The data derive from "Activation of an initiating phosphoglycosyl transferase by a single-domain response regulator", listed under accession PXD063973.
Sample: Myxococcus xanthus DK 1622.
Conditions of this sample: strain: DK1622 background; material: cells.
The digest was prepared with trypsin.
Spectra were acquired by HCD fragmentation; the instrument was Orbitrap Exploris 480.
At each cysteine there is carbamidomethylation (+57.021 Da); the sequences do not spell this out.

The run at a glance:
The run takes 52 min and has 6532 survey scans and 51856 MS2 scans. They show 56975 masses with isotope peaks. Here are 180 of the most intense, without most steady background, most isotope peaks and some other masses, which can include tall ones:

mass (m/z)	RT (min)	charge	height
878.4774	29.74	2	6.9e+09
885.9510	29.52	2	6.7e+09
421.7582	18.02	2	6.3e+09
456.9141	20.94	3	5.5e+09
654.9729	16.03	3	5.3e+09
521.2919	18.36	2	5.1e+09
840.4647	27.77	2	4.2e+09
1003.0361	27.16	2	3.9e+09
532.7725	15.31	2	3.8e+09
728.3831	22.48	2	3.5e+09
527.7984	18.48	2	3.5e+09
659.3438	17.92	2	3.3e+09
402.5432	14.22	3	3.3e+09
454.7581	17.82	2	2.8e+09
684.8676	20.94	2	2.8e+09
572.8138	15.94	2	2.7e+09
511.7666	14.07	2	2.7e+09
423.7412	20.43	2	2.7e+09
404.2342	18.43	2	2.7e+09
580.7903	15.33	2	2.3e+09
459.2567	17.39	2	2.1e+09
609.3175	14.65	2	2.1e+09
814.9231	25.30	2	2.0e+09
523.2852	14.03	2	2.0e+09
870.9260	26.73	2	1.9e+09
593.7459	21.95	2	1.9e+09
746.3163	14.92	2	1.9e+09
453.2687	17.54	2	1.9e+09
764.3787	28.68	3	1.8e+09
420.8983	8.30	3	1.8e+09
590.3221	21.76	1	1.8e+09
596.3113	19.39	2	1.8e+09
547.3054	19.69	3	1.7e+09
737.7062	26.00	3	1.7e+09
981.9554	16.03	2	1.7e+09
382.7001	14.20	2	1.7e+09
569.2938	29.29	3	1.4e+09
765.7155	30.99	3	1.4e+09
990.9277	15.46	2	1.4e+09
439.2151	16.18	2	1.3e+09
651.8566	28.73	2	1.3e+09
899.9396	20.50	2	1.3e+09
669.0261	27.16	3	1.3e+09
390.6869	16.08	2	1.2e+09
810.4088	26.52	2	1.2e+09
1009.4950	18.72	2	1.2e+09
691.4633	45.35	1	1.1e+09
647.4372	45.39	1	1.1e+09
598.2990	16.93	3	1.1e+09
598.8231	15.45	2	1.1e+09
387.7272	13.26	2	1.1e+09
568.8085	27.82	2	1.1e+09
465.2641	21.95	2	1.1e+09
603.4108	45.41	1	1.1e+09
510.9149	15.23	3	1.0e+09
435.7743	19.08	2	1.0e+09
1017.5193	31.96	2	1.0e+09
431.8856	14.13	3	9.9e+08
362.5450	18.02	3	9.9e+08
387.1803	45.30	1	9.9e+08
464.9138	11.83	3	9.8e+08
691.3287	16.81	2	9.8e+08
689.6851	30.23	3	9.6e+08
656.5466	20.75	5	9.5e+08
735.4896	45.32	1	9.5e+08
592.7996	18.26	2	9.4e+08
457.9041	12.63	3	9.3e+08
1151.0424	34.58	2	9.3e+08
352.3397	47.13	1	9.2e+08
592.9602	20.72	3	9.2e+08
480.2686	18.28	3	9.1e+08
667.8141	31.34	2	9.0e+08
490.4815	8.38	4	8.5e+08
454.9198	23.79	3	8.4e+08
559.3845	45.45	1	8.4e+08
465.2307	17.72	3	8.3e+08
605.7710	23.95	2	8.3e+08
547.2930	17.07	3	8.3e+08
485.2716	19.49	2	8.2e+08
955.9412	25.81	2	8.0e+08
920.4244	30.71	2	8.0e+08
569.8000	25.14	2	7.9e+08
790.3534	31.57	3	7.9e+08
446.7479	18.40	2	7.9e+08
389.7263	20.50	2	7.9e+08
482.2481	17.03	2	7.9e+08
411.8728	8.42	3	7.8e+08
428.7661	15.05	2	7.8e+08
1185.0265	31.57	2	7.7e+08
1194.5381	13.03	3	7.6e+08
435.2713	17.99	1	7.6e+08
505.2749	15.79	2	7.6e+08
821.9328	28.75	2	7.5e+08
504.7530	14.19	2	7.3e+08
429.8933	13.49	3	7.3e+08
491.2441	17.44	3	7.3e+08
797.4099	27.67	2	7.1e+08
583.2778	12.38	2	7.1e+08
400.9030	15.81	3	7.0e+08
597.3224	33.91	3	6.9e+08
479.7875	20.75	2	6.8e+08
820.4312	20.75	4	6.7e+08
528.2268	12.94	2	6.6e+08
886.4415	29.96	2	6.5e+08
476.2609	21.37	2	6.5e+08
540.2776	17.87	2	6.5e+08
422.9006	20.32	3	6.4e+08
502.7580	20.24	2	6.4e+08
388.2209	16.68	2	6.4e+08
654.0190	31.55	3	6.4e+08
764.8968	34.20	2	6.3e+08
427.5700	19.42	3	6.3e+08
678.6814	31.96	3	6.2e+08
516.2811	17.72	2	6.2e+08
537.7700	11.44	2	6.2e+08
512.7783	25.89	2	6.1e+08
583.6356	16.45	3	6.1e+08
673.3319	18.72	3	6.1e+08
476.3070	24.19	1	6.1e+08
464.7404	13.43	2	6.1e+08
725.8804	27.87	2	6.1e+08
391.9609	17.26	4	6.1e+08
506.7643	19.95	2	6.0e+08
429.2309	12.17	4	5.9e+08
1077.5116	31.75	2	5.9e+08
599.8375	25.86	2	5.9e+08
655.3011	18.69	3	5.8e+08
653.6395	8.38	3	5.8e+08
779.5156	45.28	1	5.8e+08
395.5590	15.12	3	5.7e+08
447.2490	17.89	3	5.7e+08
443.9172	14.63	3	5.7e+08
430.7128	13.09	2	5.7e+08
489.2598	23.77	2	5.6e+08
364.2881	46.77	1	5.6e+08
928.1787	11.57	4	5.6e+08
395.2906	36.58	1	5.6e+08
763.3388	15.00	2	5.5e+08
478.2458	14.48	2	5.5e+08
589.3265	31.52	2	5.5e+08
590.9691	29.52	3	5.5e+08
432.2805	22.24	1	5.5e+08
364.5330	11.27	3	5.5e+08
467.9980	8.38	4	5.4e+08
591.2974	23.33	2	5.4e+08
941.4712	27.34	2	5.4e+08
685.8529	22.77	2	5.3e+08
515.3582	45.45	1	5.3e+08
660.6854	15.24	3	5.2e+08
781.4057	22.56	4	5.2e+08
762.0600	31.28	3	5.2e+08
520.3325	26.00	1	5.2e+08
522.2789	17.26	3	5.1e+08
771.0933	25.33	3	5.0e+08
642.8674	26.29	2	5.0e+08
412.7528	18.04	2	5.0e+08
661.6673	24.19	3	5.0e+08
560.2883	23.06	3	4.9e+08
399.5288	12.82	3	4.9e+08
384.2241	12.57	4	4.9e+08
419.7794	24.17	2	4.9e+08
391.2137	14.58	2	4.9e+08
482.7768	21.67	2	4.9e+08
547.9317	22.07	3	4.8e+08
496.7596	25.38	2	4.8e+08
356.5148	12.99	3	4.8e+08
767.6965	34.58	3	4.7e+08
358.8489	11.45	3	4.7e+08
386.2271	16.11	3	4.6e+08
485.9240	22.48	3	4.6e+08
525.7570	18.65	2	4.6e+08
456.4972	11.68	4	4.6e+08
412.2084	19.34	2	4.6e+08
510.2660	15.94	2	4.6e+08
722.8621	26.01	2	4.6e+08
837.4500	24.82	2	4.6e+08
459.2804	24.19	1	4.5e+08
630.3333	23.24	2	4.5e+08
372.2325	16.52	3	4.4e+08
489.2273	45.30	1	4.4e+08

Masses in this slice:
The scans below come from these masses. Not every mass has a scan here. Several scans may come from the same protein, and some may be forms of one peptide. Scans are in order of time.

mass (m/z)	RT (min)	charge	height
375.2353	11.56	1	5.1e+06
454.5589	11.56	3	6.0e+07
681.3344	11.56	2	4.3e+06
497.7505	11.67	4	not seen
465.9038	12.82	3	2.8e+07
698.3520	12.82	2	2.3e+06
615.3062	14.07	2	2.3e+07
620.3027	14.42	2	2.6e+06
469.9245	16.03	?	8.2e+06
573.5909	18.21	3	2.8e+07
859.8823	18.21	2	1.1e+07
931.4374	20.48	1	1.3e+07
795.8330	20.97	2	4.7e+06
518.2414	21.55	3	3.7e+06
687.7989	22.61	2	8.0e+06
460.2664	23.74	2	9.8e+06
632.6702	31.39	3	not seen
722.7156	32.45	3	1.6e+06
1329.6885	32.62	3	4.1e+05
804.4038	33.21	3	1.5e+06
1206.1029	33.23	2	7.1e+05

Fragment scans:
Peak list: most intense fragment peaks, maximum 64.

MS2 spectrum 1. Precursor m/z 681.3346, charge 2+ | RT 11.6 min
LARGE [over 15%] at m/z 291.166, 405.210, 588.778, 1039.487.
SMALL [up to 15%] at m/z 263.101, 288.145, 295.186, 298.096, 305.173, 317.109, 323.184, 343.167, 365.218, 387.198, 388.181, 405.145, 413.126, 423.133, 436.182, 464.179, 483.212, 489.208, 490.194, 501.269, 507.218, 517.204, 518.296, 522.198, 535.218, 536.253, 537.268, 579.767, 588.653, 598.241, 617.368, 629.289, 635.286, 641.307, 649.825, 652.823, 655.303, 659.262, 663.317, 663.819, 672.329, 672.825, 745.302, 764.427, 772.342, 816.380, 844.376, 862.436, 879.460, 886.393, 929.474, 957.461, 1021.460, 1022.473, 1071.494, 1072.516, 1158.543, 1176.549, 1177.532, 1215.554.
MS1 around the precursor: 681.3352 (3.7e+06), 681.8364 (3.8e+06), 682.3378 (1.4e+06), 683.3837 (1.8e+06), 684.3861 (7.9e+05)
Top hit: GKHCDFVINSGK - confident, 99%
From: FHA domain protein (MXAN_3104, Q1D7R6)
Assigned peaks:
291.166 → y3
405.210 → y4
518.296 → y5
617.368 → y6
764.427 → y7
879.460 → y8
1039.487 → y9
1176.549 → y10
588.778 → y10++
652.823 → y11++
323.184 → b3
483.212 → b4
598.241 → b5
745.302 → b6
844.376 → b7
957.461 → b8
1071.494 → b9
536.253 → b9++
1158.543 → b10
579.767 → b10++
1215.554 → b11
387.198 → y4-H2O
388.181 → y4-NH3
501.269 → y5-NH3
862.436 → y8-NH3
1021.460 → y9-H2O
1022.473 → y9-NH3
305.173 → b3-H2O
295.186 → a3
816.380 → a7
672.329 → precursor-H2O++
672.825 → precursor-NH3++
263.101 → DF internal
298.096 → HC internal
413.126 → HCD internal
423.133 → CDF internal
522.198 → CDFV internal

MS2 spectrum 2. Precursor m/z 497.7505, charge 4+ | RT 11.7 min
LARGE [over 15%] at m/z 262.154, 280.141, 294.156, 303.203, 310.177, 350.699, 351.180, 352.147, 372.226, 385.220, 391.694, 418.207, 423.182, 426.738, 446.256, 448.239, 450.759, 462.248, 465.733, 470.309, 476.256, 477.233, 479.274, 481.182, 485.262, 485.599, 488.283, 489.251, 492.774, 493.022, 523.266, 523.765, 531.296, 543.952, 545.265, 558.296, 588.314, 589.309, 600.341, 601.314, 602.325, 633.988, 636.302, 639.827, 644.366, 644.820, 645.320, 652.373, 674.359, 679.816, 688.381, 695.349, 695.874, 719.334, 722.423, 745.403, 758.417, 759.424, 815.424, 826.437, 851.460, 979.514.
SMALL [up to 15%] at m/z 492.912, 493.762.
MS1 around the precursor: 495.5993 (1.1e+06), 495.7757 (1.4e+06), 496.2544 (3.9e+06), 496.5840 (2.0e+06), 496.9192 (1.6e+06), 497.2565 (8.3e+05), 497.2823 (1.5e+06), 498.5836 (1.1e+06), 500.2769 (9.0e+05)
Top hit: ADTAAHQSVQQEANKVYK - probable, 90%
From: Uncharacterized protein (MXAN_4024, Q1D570)
Assigned peaks:
310.177 → y2
722.423 → y6
851.460 → y7
815.424 → y14++
543.952 → y14+++
601.314 → y16+++

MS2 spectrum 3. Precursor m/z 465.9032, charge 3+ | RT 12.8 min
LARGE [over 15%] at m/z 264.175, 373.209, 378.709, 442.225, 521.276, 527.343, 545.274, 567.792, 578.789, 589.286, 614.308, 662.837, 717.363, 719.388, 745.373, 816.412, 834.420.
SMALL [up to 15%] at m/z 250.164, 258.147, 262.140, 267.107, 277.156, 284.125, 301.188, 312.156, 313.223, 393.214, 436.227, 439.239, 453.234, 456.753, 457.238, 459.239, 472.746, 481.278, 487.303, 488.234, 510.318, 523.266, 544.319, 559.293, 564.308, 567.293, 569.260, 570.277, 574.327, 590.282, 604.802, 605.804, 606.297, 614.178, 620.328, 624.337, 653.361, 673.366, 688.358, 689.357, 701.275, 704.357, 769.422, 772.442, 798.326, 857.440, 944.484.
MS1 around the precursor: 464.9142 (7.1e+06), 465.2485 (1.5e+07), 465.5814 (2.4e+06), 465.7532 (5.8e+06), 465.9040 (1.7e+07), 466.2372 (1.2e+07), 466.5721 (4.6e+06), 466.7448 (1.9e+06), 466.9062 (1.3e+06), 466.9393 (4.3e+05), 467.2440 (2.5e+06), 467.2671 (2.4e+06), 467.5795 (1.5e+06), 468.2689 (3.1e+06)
Top hit: APAN(deam)GLDNDPVRR - confident, 99%
From: FHA domain protein (MXAN_3104, Q1D7R6)
Assigned peaks:
527.343 → y4
264.175 → y4++
378.709 → y6++
436.227 → y7++
521.276 → y9++
578.789 → y10++
614.308 → y11++
662.837 → y12++
442.225 → y12+++
510.318 → y4-NH3
570.277 → y10-NH3++
284.125 → PAN(deam) internal
312.156 → DPV internal
569.260 → PAN(deam)GLD internal

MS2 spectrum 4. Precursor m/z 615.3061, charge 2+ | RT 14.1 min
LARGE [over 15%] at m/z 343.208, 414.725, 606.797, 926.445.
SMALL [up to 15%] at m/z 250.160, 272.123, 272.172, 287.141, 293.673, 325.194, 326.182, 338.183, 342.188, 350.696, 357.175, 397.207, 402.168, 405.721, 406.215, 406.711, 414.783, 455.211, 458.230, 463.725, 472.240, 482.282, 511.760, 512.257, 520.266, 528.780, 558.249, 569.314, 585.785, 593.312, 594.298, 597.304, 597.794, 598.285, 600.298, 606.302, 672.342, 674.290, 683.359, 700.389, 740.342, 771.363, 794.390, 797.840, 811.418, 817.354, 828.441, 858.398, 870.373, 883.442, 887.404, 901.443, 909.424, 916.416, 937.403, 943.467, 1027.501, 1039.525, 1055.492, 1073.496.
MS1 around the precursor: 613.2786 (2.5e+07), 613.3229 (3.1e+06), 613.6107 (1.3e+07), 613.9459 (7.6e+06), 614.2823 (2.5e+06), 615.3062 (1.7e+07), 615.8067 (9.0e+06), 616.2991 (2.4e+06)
Top hit: (ac)-MIDQNSRPAR - confident, 99%
From: FHA domain protein (MXAN_3104, Q1D7R6)
Assigned peaks:
343.208 → y3
293.673 → y5++
700.389 → y6
350.696 → y6++
828.441 → y7
414.725 → y7++
943.467 → y8
472.240 → y8++
528.780 → y9++
287.141 → b2
402.168 → b3
887.404 → b7
1055.492 → b9
326.182 → y3-NH3
482.282 → y4-NH3
569.314 → y5-NH3
683.359 → y6-NH3
811.418 → y7-NH3
405.721 → y7-H2O++
406.215 → y7-NH3++
926.445 → y8-NH3
463.725 → y8-NH3++
1039.525 → y9-NH3
520.266 → y9-NH3++
870.373 → b7-NH3
1027.501 → a9
606.302 → precursor-H2O++
606.797 → precursor-NH3++
357.175 → IDQ internal

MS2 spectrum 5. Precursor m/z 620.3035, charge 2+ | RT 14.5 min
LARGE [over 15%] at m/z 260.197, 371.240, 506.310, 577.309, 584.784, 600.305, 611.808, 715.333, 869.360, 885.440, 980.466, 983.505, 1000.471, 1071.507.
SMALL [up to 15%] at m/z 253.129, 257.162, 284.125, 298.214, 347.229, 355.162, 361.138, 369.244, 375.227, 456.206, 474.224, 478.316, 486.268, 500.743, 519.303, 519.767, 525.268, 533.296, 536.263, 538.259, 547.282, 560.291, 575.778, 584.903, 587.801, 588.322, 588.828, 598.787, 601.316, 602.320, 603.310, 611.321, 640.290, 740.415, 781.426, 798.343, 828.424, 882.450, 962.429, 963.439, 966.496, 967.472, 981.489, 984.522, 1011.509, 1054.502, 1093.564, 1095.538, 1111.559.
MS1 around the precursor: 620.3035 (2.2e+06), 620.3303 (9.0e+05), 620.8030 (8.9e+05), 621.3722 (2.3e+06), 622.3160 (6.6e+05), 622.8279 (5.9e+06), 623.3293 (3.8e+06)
Compared with scan 3, this peptide measures about 156.10 Da lighter. Moved by the same mass, divided by the ion's charge: that scan's y4 to 371.240 (y3 here), y10++ to 500.743 (y9++ here), y11++ to 536.263 (y10++ here), y12++ to 584.784 (y11++ here).
Top hit: APAN(deam)GLDNDPVR - confident, 99%
From: FHA domain protein (MXAN_3104, Q1D7R6)
Assigned peaks:
371.240 → y3
486.268 → y4
600.305 → y5
715.333 → y6
828.424 → y7
885.440 → y8
1000.471 → y9
500.743 → y9++
1071.507 → y10
536.263 → y10++
584.784 → y11++
355.162 → b4
525.268 → b6
640.290 → b7
869.360 → b9
257.162 → y2-NH3
575.778 → y11-H2O++
284.125 → PAN(deam) internal

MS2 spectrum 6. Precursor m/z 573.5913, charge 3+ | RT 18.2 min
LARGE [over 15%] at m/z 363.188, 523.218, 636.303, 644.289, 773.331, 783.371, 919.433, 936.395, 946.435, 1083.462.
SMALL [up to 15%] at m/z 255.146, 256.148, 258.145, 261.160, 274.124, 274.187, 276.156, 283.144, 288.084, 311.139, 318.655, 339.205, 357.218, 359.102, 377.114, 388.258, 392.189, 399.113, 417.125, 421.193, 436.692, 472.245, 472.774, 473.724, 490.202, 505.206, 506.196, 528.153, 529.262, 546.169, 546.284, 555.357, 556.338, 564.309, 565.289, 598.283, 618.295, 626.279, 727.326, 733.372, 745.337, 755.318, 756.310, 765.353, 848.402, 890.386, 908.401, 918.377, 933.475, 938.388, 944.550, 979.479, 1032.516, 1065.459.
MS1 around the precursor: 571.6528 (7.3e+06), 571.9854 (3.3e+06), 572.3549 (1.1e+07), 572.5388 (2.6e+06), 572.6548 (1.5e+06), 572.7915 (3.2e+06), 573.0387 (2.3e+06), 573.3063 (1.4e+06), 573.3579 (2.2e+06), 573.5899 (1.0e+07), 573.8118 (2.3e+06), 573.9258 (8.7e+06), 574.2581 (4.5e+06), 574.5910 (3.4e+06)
Top hit: KVEDGDEYFICSEK - confident, 99%
From: FHA domain protein (MXAN_3104, Q1D7R6)
Assigned peaks:
276.156 → y2
363.188 → y3
523.218 → y4
636.303 → y5
318.655 → y5++
783.371 → y6
392.189 → y6++
946.435 → y7
473.724 → y7++
357.218 → b3
472.245 → b4
529.262 → b5
644.289 → b6
773.331 → b7
936.395 → b8
1083.462 → b9
258.145 → y2-H2O
505.206 → y4-H2O
506.196 → y4-NH3
618.295 → y5-H2O
765.353 → y6-H2O
339.205 → b3-H2O
626.279 → b6-H2O
755.318 → b7-H2O
756.310 → b7-NH3
918.377 → b8-H2O
1065.459 → b9-H2O
745.337 → a7
908.401 → a8
261.160 → FI internal
274.124 → IC internal
283.144 → YF-CO internal
288.084 → DGD internal
311.139 → YF internal
359.102 → CSE-H2O internal
377.114 → CSE internal
417.125 → EDGD internal
421.193 → FIC internal
Probably co-isolated: LLADTEDGLAK (2+, m/z 573.31): y4 388.258, y7 733.372, y8 848.402, y9 919.433, y10 1032.516

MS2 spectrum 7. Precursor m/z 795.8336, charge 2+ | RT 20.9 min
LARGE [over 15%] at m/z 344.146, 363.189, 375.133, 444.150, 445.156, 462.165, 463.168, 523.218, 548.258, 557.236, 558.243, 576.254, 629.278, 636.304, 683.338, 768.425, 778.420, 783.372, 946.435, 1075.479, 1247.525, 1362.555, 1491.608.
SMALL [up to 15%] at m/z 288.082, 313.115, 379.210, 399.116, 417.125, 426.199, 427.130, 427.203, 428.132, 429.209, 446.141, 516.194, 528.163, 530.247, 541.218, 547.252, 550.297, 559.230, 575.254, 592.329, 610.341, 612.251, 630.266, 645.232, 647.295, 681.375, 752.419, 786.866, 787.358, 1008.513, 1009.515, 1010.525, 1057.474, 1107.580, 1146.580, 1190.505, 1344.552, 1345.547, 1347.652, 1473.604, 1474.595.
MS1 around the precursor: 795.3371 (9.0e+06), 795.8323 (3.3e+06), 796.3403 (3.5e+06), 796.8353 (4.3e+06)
Against scan 6, the neutral mass is about 128.10 Da lighter. Shared peaks include scan 6's y3, y4, y5, y6 and y7. Shifted by that mass: scan 6's b4 to 344.146 (b3 here), b6 to 516.194 (b5 here), b7 to 645.232 (b6 here).
Top hit: VEDGDEYFICSEK - confident, 99%
From: FHA domain protein (MXAN_3104, Q1D7R6)
Assigned peaks:
363.189 → y3
523.218 → y4
636.304 → y5
783.372 → y6
946.435 → y7
1075.479 → y8
1190.505 → y9
1247.525 → y10
1362.555 → y11
1491.608 → y12
344.146 → b3
516.194 → b5
645.232 → b6
1057.474 → y8-H2O
1344.552 → y11-H2O
288.082 → DGD internal
417.125 → EDGD internal
1345.547 → y11-H2O isotope

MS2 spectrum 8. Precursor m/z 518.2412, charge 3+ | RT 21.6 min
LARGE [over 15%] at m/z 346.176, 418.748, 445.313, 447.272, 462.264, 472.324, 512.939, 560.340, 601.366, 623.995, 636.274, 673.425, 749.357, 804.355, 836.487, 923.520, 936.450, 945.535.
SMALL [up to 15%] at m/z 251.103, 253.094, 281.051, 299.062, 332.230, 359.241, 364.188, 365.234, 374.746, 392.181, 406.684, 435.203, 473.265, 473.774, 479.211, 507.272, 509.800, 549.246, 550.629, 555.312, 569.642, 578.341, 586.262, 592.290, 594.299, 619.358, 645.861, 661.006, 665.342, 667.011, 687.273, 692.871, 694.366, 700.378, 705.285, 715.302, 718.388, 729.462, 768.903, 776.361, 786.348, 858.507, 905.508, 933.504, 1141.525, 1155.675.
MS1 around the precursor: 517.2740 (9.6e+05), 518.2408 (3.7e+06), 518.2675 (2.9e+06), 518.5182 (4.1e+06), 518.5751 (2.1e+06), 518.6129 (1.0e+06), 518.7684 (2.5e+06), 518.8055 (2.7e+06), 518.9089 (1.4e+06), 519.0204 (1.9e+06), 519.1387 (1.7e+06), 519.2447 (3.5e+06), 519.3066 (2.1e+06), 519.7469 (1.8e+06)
Top hit: KNEMDSVISNMER - probable, 90%
From: Uncharacterized protein (MXAN_4024, Q1D570)
Assigned peaks:
435.203 → y3
549.246 → y4
636.274 → y5
749.357 → y6
705.285 → b6
804.355 → b7
687.273 → b6-H2O
786.348 → b7-H2O
776.361 → a7
Probably co-isolated: AEYGLHDEPISEKELLAR (4+, m/z 518.27): y3 359.241, y4 472.324, y5 601.366, y6 729.462, y7 858.507, y8 945.535, y10 1155.675

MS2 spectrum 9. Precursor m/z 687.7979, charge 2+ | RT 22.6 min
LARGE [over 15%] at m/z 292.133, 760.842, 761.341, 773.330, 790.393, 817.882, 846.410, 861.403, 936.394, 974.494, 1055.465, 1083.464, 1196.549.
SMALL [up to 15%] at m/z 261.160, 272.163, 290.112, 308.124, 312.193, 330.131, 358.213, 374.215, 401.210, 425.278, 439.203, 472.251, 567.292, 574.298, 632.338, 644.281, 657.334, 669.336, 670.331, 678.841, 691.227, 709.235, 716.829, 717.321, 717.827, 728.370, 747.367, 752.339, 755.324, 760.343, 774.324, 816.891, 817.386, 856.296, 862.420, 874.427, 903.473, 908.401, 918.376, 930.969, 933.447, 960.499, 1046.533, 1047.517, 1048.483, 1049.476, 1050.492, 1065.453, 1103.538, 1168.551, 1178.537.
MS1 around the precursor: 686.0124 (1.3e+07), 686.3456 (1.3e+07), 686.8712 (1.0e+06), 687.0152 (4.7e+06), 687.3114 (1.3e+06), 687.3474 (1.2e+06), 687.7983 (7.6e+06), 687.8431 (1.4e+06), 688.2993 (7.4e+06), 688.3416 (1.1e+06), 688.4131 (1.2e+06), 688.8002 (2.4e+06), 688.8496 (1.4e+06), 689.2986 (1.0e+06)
Relative to scan 6, the neutral mass is about 344.17 Da lighter. Recurring here: that scan's b7, b8 and b9. Shifted by that mass: that scan's y5 to 292.133 (y2 here), y6 to 439.203 (y3 here).
Top hit: KVEDGDEYFIC - confident, 99%
From: FHA domain protein (MXAN_3104, Q1D7R6)
Assigned peaks:
292.133 → y2
439.203 → y3
773.330 → b7
936.394 → b8
1083.464 → b9
1196.549 → b10
755.324 → b7-H2O
918.376 → b8-H2O
1065.453 → b9-H2O
1178.537 → b10-H2O
908.401 → a8
1055.465 → a9
1168.551 → a10
261.160 → FI internal

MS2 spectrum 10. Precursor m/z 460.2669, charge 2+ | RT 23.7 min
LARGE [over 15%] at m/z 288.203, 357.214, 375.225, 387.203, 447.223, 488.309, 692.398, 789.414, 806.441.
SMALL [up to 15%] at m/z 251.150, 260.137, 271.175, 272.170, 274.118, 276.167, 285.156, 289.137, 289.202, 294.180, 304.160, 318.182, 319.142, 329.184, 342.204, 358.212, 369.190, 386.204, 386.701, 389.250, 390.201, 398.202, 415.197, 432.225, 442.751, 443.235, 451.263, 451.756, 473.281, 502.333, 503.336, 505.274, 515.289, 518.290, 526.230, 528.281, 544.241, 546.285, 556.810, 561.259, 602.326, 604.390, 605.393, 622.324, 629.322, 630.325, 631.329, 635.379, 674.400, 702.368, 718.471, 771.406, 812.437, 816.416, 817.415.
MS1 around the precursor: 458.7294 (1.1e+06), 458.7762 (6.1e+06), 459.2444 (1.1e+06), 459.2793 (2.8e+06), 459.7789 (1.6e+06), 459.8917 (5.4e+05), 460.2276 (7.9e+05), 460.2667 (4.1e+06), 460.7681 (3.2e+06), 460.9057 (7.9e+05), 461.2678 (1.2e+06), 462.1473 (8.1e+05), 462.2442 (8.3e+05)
Top hit: LNGFLEVK - confident, 99%
From: FHA domain protein (MXAN_3104, Q1D7R6)
Assigned peaks:
375.225 → y3
488.309 → y4
635.379 → y5
692.398 → y6
806.441 → y7
285.156 → b3
432.225 → b4
357.214 → y3-H2O
789.414 → y7-NH3
415.197 → b4-NH3
528.281 → b5-NH3
451.263 → precursor-H2O++
451.756 → precursor-NH3++
318.182 → GFL internal
319.142 → NGF internal
342.204 → LEV internal
390.201 → FLE internal
447.223 → GFLE internal

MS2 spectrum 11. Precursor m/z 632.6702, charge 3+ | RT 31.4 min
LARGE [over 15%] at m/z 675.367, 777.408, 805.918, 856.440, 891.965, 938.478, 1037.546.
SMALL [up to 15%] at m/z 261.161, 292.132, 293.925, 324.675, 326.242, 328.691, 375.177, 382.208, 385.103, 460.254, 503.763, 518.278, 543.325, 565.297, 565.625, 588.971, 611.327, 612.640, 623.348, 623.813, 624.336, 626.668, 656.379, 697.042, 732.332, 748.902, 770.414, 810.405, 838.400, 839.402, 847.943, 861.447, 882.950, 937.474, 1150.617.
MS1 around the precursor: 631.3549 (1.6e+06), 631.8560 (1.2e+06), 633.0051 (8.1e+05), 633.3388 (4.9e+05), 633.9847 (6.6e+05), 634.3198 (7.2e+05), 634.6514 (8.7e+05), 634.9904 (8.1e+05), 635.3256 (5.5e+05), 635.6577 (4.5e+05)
Top hit: LATGGFGAIFLAESETRR - confident, 99%
From: Serine/threonine protein kinase (MXAN_7370, Q1CVU6)
Assigned peaks:
324.675 → y5++
611.327 → y10++
675.367 → y12++
748.902 → y13++
777.408 → y14++
805.918 → y15++
856.440 → y16++
891.965 → y17++
861.447 → b17++
847.943 → y16-NH3++
882.950 → y17-H2O++
382.208 → b5-H2O
770.414 → b9-H2O
626.668 → precursor-H2O+++
261.161 → IF internal

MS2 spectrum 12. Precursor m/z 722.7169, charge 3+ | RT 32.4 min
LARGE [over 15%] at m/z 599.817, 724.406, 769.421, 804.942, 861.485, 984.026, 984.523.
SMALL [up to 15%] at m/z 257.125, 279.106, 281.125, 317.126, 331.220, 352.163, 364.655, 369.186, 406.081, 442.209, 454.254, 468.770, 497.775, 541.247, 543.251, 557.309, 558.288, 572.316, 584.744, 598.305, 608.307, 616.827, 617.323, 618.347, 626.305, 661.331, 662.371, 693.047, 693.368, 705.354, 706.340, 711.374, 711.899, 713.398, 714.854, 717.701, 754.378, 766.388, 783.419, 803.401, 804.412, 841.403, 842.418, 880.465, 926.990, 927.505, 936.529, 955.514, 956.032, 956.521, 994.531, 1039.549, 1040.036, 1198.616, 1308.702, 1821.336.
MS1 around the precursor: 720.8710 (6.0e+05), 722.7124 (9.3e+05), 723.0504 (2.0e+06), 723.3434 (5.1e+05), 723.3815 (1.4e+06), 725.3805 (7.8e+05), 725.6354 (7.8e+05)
Top hit: AQGGMLADVVASAVIPEPERR - confident, 99%
From: ATP-dependent protease La (LON) domain protein (MXAN_6852, Q1CXA4)
Assigned peaks:
331.220 → y2
557.309 → y4
783.419 → y6
662.371 → y12++
711.899 → y13++
769.421 → y14++
804.942 → y15++
861.485 → y16++
926.990 → y17++
955.514 → y18++
984.026 → y19++
257.125 → b3
766.388 → y6-NH3
1039.549 → y20-NH3++
541.247 → b6-NH3
984.523 → y19++ isotope

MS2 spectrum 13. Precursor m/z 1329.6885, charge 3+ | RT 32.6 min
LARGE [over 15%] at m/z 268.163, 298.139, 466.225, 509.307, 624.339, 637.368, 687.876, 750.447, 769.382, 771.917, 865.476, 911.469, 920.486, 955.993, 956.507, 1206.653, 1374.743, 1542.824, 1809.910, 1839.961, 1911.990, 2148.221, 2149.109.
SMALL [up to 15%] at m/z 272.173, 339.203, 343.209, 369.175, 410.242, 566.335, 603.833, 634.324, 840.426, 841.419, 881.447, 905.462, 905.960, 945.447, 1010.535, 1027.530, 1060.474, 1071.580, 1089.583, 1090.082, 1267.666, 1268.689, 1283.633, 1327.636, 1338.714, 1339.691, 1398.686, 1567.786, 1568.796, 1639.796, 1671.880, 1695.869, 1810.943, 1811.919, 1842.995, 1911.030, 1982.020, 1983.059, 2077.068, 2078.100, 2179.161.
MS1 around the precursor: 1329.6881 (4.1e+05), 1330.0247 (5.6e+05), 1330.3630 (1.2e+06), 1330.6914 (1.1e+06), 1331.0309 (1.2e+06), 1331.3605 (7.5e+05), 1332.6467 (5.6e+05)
Top hit: not identified

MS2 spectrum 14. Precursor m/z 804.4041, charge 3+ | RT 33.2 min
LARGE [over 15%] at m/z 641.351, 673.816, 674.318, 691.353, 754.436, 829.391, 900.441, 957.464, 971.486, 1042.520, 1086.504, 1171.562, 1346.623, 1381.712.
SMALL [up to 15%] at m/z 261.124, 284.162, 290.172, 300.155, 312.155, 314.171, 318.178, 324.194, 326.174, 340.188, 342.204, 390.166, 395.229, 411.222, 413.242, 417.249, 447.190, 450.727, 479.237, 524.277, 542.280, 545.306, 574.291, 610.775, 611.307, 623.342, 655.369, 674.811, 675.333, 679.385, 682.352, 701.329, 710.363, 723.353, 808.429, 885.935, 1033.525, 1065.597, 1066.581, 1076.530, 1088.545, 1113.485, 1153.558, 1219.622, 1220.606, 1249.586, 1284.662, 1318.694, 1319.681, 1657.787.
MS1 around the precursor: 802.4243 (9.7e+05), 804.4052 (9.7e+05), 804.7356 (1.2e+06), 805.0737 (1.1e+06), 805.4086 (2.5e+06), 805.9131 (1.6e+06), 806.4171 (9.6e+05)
Top hit: EVLAEVLPDVPYEGPEEEQLR - confident, 99%
From: ATP-dependent protease La (LON) domain protein (MXAN_6852, Q1CXA4)
Assigned peaks:
545.306 → y4
900.441 → y7
450.727 → y7++
957.464 → y8
479.237 → y8++
1086.504 → y9
1249.586 → y10
1346.623 → y11
673.816 → y11++
723.353 → y12++
1657.787 → y14
829.391 → y14++
885.935 → y15++
342.204 → b3
413.242 → b4
542.280 → b5
641.351 → b6
754.436 → b7
1065.597 → b10
324.194 → b3-H2O
395.229 → b4-H2O
524.277 → b5-H2O
623.342 → b6-H2O
261.124 → PY internal
300.155 → AEV internal
312.155 → PDV internal
314.171 → LAE internal
326.174 → LPD internal
390.166 → PYE internal
447.190 → PYEG internal
674.318 → y11++ isotope

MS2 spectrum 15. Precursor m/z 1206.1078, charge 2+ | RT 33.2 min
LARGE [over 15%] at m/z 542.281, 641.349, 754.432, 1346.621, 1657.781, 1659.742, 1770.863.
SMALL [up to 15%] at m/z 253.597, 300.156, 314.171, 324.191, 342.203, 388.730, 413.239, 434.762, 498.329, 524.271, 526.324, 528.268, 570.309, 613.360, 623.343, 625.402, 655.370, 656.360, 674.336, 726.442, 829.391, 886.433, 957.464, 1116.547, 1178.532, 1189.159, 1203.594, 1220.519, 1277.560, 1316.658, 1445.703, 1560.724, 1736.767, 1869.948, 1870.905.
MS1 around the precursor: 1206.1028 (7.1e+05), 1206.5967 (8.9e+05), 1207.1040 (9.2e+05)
Same neutral mass as scan 14, in a different charge state and at about the same time. The peaks in common include scan 14's b4, b5, b6, b7, y8, y11, y14 and y14++.
Top hit: EVLAEVLPDVPYEGPEEEQLR - confident, 99%
From: ATP-dependent protease La (LON) domain protein (MXAN_6852, Q1CXA4)
Assigned peaks:
674.336 → y5
957.464 → y8
1346.621 → y11
1445.703 → y12
1560.724 → y13
1657.781 → y14
829.391 → y14++
1770.863 → y15
1869.948 → y16
342.203 → b3
413.239 → b4
542.281 → b5
641.349 → b6
754.432 → b7
528.268 → y4-NH3
324.191 → b3-H2O
524.271 → b5-H2O
623.343 → b6-H2O
613.360 → a6
726.442 → a7
300.156 → AEV internal
314.171 → LAE internal

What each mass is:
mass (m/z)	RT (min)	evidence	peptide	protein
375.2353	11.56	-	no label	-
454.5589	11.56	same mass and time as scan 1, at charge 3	GKHCDFVINSGK	FHA domain protein (Q1D7R6)
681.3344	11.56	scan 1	GKHCDFVINSGK	FHA domain protein (Q1D7R6)
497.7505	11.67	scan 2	ADTAAHQSVQQEANKVYK	Uncharacterized protein (Q1D570)
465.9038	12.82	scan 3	APAN(deam)GLDNDPVRR	FHA domain protein (Q1D7R6)
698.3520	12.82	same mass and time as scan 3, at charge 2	APAN(deam)GLDNDPVRR	FHA domain protein (Q1D7R6)
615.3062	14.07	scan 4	(ac)-MIDQNSRPAR	FHA domain protein (Q1D7R6)
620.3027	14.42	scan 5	APAN(deam)GLDNDPVR	FHA domain protein (Q1D7R6)
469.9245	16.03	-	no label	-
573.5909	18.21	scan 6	KVEDGDEYFICSEK	FHA domain protein (Q1D7R6)
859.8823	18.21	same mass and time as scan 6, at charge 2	KVEDGDEYFICSEK	FHA domain protein (Q1D7R6)
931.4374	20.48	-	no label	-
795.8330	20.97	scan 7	VEDGDEYFICSEK	FHA domain protein (Q1D7R6)
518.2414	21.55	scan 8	KNEMDSVISNMER	Uncharacterized protein (Q1D570)
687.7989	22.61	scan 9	KVEDGDEYFIC	FHA domain protein (Q1D7R6)
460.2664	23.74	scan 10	LNGFLEVK	FHA domain protein (Q1D7R6)
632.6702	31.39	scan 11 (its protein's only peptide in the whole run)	LATGGFGAIFLAESETRR	Serine/threonine protein kinase (Q1CVU6) (rests on one peptide)
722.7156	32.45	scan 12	AQGGMLADVVASAVIPEPERR	ATP-dependent protease La (LON) domain protein (Q1CXA4)
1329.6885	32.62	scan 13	no label	-
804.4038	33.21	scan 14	EVLAEVLPDVPYEGPEEEQLR	ATP-dependent protease La (LON) domain protein (Q1CXA4)
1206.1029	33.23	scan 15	EVLAEVLPDVPYEGPEEEQLR	ATP-dependent protease La (LON) domain protein (Q1CXA4)

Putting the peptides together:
- Scans 1, 3, 4, 5, 6, 7, 9 and 10: 8 peptides of FHA domain protein (MXAN_3104, Q1D7R6). These scans cover residues 1-10, 47-54, 113-125, 221-232 and 269-282 of its 288 residues.
- Scans 2 and 8: 2 peptides of Uncharacterized protein (MXAN_4024, Q1D570). These scans cover residues 123-140 and 198-210 of its 328 residues.
- Scans 12, 14 and 15: 2 peptides of ATP-dependent protease La (LON) domain protein (MXAN_6852, Q1CXA4). These scans cover residues 119-139 and 164-184 of its 221 residues.